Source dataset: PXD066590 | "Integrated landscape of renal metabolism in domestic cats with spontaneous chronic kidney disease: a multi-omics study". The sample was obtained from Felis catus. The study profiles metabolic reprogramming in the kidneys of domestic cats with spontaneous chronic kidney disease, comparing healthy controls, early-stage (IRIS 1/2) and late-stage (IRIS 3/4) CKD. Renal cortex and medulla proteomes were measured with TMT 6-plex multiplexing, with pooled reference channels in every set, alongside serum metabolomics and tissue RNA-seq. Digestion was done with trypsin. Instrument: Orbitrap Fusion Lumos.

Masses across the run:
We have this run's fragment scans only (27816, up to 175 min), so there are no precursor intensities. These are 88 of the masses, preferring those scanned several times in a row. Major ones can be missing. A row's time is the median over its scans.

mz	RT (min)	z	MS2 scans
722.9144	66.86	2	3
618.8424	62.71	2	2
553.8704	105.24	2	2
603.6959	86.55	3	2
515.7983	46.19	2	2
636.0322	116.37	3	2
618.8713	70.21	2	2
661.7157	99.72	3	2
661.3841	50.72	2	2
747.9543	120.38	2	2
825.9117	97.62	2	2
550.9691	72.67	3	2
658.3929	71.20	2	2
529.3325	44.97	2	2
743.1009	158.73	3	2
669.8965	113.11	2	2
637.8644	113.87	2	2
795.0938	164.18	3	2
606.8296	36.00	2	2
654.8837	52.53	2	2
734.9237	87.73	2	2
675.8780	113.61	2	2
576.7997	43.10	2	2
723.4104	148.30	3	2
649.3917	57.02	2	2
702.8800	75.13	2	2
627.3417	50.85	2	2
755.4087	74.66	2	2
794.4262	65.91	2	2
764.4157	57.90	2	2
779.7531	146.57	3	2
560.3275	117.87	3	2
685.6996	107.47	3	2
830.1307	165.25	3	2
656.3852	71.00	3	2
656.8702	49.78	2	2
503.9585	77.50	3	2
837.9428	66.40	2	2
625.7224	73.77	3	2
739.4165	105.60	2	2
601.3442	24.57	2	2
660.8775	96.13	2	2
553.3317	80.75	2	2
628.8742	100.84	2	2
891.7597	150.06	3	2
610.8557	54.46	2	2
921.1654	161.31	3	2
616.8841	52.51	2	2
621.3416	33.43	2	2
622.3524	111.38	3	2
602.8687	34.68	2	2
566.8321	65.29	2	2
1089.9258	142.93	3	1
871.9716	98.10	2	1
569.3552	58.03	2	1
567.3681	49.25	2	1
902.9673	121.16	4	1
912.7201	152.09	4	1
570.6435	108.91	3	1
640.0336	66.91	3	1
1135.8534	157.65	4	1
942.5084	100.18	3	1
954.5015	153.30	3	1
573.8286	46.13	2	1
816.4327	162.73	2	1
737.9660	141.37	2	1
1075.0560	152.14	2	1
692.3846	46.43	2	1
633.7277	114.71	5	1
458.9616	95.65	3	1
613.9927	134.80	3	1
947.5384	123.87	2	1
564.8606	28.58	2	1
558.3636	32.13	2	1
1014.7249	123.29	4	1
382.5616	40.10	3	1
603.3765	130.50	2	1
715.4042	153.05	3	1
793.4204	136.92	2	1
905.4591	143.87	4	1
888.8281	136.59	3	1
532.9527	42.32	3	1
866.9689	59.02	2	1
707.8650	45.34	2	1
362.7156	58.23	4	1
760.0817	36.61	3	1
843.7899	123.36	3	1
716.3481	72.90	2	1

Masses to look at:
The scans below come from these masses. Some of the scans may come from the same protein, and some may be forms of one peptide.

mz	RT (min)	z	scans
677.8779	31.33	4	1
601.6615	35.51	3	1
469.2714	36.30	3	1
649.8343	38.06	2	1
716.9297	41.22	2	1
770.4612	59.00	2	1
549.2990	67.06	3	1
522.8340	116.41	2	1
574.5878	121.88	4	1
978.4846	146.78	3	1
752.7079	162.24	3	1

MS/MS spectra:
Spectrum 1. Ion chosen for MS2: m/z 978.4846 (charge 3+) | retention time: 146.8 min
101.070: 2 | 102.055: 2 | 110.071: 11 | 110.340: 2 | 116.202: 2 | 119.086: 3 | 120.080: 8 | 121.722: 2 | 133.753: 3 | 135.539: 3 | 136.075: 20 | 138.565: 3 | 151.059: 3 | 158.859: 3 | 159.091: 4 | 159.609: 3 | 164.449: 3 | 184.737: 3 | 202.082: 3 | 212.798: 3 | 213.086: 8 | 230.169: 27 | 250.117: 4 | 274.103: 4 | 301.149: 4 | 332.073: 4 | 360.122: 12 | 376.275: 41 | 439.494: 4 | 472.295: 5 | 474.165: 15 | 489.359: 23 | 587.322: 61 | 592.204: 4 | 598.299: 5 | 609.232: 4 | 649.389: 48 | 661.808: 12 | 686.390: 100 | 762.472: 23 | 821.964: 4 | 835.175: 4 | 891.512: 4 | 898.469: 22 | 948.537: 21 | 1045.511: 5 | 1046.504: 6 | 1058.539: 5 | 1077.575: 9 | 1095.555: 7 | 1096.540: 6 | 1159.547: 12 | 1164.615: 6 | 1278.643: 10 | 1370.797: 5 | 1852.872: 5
Peak annotations: 686.390 (b4); 587.322 (b3); 649.389 (y3); 376.275 (y1); 230.169 (intact tag); 489.359 (y2); 762.472 (y4); 898.469 (b6); 948.537 (y6); 136.075 (Imm-Y); 474.165 (int PDM(ox)N); 360.122 (int PDM(ox)); 1159.547 (b8); 1278.643 (y9); 1077.575 (y7); 213.086 (int PD); 120.080 (Imm-F); 1095.555 (b8-CH4SO); 1164.615 (y8); 1045.511 (b7); 472.295 (b2); 891.512 (y5); 274.103 (int SEG); 301.149 (int SVN); 202.082 (int NS); 102.055 (Imm-E)
Best hit: (tmt)-LEDVPDM(ox)NYFSVNSEGEIC(cam)IK(tmt) [near certain, 99%]

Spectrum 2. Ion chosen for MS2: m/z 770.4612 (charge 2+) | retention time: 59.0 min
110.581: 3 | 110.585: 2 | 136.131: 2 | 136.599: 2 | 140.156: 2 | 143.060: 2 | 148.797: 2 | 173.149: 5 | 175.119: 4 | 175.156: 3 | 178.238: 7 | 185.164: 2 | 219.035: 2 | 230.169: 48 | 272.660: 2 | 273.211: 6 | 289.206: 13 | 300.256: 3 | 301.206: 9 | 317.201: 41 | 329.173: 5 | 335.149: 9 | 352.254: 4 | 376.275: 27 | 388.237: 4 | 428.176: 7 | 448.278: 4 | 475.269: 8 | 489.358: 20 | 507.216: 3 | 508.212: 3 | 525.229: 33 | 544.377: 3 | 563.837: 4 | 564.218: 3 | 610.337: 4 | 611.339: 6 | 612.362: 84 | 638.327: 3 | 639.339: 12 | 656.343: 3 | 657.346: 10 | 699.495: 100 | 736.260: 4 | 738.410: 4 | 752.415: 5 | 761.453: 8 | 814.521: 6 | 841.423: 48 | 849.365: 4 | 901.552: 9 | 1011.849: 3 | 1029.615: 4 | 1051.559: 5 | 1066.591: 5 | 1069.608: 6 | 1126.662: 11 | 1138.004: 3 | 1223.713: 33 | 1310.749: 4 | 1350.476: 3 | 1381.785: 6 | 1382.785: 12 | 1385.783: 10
Peak annotations: 699.495 (y4); 612.362 (y9^2); 230.169 (intact tag); 841.423 (b6); 317.201 (b1); 1223.713 (y9); 525.229 (int PPQSD); 376.275 (y1); 489.358 (y2); 289.206 (a1); 1126.662 (y8); 901.552 (y6); 761.453 (p-H2O^2); 428.176 (int PQSD); 814.521 (y5); 1051.559 (b8); 563.837 (y8^2); 1029.615 (y7)
Best hit: (tmt)-SPPQSDPILK(tmt) [near certain, 99%]

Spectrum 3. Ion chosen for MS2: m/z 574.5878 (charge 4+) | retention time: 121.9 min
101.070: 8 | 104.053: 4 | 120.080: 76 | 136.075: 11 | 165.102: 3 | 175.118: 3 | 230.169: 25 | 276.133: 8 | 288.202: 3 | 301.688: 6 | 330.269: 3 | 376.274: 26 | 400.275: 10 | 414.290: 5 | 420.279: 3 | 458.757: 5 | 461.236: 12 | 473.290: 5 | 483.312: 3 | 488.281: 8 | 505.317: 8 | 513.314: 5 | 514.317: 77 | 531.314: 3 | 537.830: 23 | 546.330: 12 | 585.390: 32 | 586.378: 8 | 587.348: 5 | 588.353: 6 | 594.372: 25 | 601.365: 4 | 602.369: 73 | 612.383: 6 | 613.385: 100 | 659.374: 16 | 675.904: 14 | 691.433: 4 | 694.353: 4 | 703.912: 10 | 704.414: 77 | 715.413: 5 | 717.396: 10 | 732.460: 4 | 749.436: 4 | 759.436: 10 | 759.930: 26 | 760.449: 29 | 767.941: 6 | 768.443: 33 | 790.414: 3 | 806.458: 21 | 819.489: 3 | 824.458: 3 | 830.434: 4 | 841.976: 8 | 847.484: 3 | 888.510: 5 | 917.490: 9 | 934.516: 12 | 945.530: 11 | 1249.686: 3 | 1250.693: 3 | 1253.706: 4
Peak annotations: 613.385 (b4); 514.317 (b3); 704.414 (y8^2); 120.080 (Imm-F); 602.369 (y3); 768.443 (y9^2); 585.390 (a4); 760.449 (b5); 759.930 (y9-NH3^2); 376.274 (y1); 230.169 (intact tag); 594.372 (y6^2); 537.830 (y5^2); 675.904 (y7^2); 136.075 (Imm-Y); 945.530 (b7); 717.396 (y4); 759.436 (y9-H2O^2); 400.275 (b2); 841.976 (y10^2); 505.317 (y2); 586.378 (int LK(tmt)D); 276.133 (int FQ); 101.070 (Imm-Q); 301.688 (y3^2); 888.510 (b6); 473.290 (int K(tmt)D); 749.436 (int YLK(tmt)D); 691.433 (int GYLK(tmt)); 732.460 (a5); 847.484 (b11^2)
Best hit: (tmt)-GINVFQGYLK(tmt)DPEK(tmt) [near certain, 99%]

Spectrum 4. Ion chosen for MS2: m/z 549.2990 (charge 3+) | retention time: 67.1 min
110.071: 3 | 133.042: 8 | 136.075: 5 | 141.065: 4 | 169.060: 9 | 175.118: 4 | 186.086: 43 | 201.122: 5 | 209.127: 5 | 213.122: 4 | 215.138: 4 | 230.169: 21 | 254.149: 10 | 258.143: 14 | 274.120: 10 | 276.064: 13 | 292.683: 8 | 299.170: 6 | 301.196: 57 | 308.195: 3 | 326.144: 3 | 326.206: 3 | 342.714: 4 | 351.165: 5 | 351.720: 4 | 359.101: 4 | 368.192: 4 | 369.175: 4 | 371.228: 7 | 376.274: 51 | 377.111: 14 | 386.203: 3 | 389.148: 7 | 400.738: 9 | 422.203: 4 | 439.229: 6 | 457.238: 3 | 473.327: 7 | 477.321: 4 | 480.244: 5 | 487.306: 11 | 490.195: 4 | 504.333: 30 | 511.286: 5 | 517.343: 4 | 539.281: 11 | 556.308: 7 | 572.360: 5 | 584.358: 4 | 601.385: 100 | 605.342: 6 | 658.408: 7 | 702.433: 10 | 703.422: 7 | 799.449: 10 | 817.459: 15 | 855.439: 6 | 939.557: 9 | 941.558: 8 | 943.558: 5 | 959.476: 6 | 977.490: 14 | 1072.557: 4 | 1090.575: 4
Peak annotations: 601.385 (y3); 301.196 (y3^2); 376.274 (y1); 186.086 (b2); 504.333 (y2); 230.169 (intact tag); 817.459 (y5); 977.490 (y6); 377.111 (int C(cam)DT); 258.143 (int SAV); 276.064 (int C(cam)D); 487.306 (y2-NH3); 539.281 (b6-NH3); 274.120 (int IC(cam)); 702.433 (y4); 799.449 (y5-H2O); 169.060 (b2-NH3); 292.683 (y3-NH3^2); 133.042 (Imm-C(cam)); 556.308 (b6); 371.228 (int ISAV); 389.148 (int IC(cam)D); 299.170 (b3); 959.476 (y6-H2O); 439.229 (b5-H2O); 480.244 (y6-H2O^2); 201.122 (int IS); 351.720 (y4^2); 1090.575 (y7); 369.175 (b4-NH3); 342.714 (y4-H2O^2); 359.101 (int C(cam)DT-H2O); 368.192 (b4-H2O); 490.195 (int IC(cam)DT); 1072.557 (y7-H2O); 584.358 (y3-NH3); 386.203 (b4); 457.238 (b5)
Best hit: ANISAVIC(cam)DTPQK(tmt) [near certain, 99%]

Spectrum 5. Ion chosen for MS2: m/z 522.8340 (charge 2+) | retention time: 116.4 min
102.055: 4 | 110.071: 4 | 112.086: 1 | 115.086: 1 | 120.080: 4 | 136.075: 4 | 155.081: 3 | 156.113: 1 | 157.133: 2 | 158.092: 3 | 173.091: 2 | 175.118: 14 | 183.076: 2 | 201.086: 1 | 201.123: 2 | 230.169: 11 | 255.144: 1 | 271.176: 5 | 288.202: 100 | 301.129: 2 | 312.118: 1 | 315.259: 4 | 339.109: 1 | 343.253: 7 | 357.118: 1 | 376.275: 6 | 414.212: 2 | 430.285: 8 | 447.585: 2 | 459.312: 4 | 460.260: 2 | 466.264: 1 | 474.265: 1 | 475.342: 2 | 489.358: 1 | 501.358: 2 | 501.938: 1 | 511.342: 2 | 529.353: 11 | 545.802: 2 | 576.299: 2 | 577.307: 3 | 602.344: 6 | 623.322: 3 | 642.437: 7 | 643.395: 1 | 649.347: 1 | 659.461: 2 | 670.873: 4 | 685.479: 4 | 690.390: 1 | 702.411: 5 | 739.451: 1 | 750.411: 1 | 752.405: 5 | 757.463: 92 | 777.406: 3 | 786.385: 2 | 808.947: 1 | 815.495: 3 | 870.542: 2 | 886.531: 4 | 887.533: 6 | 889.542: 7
Peak annotations: 288.202 (y2); 757.463 (b5); 175.118 (y1); 230.169 (intact tag); 529.353 (b3); 430.285 (b2); 343.253 (b1); 642.437 (b4); 271.176 (y2-NH3); 702.411 (y6); 315.259 (a1); 158.092 (y1-NH3); 501.358 (a3); 870.542 (b6); 511.342 (b3-H2O); 739.451 (b5-H2O); 112.086 (Imm-R-NH3)
Best hit: (tmt)-LSVLDLR [likely, 75%]

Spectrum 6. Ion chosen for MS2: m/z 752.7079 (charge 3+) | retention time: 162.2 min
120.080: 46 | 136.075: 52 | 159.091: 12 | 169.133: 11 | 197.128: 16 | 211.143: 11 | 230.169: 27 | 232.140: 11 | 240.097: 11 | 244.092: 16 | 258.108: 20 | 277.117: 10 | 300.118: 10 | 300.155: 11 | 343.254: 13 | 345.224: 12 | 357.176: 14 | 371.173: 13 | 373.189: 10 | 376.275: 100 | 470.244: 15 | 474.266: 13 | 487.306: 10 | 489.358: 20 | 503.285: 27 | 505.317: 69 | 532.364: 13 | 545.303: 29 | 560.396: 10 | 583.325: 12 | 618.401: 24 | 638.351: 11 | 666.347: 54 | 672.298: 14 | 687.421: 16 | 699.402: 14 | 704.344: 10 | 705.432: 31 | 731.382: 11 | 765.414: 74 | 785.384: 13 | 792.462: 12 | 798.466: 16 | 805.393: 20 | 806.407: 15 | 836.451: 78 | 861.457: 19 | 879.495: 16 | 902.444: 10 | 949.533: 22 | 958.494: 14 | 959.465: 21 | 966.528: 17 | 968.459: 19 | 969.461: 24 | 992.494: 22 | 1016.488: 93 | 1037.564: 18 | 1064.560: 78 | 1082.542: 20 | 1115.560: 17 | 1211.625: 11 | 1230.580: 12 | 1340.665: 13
Peak annotations: 1016.488 (y10); 545.303 (y5); 959.465 (y9); 1115.560 (y11); 672.298 (b6); 474.266 (y4); 785.384 (b7); 1230.580 (y12); 159.091 (Imm-W); 345.224 (y3); 731.382 (y6); 232.140 (y2); 300.118 (b3); 902.444 (y8)
Best hit: SDPLC(cam)VLLQDVGGGNWAELGR [near certain, 99%]

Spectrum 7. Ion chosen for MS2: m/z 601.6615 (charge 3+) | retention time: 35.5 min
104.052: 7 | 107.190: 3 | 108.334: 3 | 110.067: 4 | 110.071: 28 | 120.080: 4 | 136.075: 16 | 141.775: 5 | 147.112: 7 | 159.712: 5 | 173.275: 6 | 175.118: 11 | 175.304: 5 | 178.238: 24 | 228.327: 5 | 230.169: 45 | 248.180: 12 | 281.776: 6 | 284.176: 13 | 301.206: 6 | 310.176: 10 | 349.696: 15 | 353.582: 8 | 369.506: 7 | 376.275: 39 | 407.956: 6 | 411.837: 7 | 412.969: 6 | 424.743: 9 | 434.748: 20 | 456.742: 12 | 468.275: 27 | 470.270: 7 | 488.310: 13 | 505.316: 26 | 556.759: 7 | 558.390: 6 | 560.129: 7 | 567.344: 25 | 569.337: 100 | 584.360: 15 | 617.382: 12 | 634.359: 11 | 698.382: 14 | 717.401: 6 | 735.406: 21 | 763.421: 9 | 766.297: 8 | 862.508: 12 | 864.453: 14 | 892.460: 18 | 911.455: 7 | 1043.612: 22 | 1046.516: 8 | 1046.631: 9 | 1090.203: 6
Peak annotations: 230.169 (intact tag); 376.275 (y1); 110.071 (Imm-H); 468.275 (b2); 505.316 (y2); 567.344 (b3); 735.406 (y4); 434.748 (b6^2); 349.696 (b4^2); 698.382 (b4); 864.453 (y5); 284.176 (b3^2); 634.359 (y3); 470.270 (b7^2); 104.052 (Imm-M); 717.401 (y4-H2O)
Best hit: (tmt)-THVMLGAETEEK(tmt) [near certain, 99%]

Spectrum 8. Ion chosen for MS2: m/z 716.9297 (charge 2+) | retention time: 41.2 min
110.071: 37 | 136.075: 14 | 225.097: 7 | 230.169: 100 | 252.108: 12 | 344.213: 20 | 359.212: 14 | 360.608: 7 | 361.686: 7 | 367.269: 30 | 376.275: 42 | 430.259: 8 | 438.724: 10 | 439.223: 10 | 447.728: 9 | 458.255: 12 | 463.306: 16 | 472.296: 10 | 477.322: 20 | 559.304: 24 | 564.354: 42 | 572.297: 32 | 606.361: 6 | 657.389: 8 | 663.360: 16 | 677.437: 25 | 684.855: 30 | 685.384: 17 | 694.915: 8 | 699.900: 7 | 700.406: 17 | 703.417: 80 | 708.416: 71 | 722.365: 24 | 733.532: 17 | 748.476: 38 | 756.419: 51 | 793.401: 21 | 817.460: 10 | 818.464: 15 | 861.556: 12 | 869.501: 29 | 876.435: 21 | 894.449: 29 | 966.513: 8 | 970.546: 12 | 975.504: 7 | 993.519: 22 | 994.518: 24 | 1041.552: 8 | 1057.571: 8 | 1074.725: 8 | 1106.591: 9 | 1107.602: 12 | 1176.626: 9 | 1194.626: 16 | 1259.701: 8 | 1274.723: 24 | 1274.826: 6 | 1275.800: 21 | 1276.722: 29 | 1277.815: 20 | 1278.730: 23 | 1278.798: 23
Peak annotations: 230.169 (intact tag); 708.416 (p-NH3^2); 756.419 (b5); 376.275 (y1); 564.354 (y3); 748.476 (y5); 572.297 (b3); 869.501 (b6); 677.437 (y4); 344.213 (b1); 685.384 (b4); 463.306 (y2); 458.255 (b2); 861.556 (y6); 970.546 (b7); 430.259 (a2); 1057.571 (b8); 657.389 (a4)
Best hit: (tmt)-NNNLAITSK(tmt) [near certain, 99%]

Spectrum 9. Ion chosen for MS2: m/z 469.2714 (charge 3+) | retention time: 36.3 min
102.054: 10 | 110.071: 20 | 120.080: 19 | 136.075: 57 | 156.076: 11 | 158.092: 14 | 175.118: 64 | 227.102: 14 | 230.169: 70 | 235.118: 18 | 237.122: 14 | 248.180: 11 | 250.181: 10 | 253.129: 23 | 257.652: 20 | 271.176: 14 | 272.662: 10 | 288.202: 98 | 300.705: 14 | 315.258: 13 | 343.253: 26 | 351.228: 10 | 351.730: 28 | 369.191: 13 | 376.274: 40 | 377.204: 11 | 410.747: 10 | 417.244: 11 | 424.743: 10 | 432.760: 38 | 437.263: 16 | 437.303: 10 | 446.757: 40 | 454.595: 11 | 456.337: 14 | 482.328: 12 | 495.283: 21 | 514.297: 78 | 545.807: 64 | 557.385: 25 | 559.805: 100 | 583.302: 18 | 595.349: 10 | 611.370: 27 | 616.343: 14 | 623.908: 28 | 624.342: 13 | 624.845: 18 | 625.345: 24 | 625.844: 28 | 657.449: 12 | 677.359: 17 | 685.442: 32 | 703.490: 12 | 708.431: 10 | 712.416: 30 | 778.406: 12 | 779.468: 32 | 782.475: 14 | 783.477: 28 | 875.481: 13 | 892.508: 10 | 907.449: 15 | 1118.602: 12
Peak annotations: 559.805 (b7^2); 288.202 (y2); 514.297 (y4); 230.169 (intact tag); 175.118 (y1); 136.075 (Imm-Y); 446.757 (b5^2); 712.416 (b4-NH3); 611.370 (b3-NH3); 343.253 (b1); 495.283 (b6^2); 257.652 (y4^2); 677.359 (y5); 907.449 (y7); 227.102 (int PE); 271.176 (y2-NH3); 616.343 (b8^2); 158.092 (y1-NH3); 315.258 (a1); 875.481 (b5-NH3); 482.328 (b2-NH3); 1118.602 (b7); 778.406 (y6); 417.244 (y3); 892.508 (b5); 102.054 (Imm-E); 250.181 (b2^2)
Best hit: (tmt)-IRETYPELR [near certain, 99%]

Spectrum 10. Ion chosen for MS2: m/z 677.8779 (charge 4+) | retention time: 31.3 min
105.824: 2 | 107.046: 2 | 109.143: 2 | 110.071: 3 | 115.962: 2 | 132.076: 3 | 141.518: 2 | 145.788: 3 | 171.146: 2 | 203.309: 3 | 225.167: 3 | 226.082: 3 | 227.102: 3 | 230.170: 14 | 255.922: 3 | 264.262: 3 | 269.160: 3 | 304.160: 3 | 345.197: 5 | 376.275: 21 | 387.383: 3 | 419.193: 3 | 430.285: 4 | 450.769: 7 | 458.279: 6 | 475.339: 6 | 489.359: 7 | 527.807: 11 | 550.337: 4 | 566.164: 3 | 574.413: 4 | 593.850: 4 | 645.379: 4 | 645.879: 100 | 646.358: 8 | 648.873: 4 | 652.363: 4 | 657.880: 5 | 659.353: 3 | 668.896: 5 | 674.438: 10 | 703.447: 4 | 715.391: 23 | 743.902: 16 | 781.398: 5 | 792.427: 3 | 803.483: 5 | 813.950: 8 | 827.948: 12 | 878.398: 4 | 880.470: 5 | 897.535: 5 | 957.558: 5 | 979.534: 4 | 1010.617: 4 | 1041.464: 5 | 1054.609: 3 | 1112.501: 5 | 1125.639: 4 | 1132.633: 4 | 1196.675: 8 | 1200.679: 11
Peak annotations: 715.391 (b8^2); 376.275 (y1); 743.902 (b9^2); 230.170 (intact tag); 827.948 (b11^2); 527.807 (y8^2); 674.438 (y4); 489.359 (y2); 450.769 (y6^2); 657.880 (b7^2); 803.483 (y5); 957.558 (y7); 1125.639 (y9); 550.337 (b5^2); 648.873 (b7-H2O^2); 593.850 (b6^2); 792.427 (b10^2); 1054.609 (y8)
Best hit: (tmt)-K(tmt)QQQQSQN(deam)GPAPGPEGQLK(tmt) [near certain, 99%]

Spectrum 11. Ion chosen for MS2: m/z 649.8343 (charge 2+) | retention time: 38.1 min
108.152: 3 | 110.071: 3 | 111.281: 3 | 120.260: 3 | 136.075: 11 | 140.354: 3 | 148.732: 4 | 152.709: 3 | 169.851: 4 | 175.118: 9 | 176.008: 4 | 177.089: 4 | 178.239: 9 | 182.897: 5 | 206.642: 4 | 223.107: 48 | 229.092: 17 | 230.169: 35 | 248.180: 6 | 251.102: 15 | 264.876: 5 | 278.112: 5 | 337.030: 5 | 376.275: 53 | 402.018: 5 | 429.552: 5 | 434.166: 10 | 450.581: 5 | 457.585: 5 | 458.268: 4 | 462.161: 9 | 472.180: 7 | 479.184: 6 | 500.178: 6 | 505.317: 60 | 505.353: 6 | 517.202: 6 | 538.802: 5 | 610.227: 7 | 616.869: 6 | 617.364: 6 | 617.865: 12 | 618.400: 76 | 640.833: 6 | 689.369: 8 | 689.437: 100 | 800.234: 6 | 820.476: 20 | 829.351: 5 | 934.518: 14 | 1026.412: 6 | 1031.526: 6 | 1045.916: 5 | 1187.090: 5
Peak annotations: 689.437 (y4); 618.400 (y3); 505.317 (y2); 376.275 (y1); 223.107 (a2); 230.169 (intact tag); 820.476 (y5); 229.092 (int NN); 251.102 (b2); 934.518 (y6); 136.075 (Imm-Y); 462.161 (b4-NH3); 610.227 (b5); 479.184 (b4); 640.833 (p-H2O^2); 278.112 (int YN)
Best hit: SYNNMALEK(tmt) [near certain, 99%]

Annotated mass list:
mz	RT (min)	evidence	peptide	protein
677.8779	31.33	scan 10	(tmt)-K(tmt)QQQQSQN(deam)GPAPGPEGQLK(tmt)	NUCB1
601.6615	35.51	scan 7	(tmt)-THVMLGAETEEK(tmt)	WASHC1
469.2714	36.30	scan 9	(tmt)-IRETYPELR	SFXN1
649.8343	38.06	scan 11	SYNNMALEK(tmt)	SLC5A12
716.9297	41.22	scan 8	(tmt)-NNNLAITSK(tmt)	ATP6V1C1
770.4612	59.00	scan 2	(tmt)-SPPQSDPILK(tmt)	CALB2
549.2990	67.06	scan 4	ANISAVIC(cam)DTPQK(tmt)	ACSL5
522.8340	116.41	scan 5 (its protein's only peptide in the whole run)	(tmt)-LSVLDLR (uncertain)	CD14, if the peptide is right (rests on one peptide)
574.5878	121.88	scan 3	(tmt)-GINVFQGYLK(tmt)DPEK(tmt)	ACSL5
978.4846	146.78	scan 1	(tmt)-LEDVPDM(ox)NYFSVNSEGEIC(cam)IK(tmt)	ACSL5
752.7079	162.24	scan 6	SDPLC(cam)VLLQDVGGGNWAELGR	CPNE1

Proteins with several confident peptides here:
- Scans 1, 3 and 4: 3 peptides of Long-chain-fatty-acid--CoA ligase (ACSL5, A0ABI7W132). These scans cover residues 231-243 and 529-563 of its 736 residues.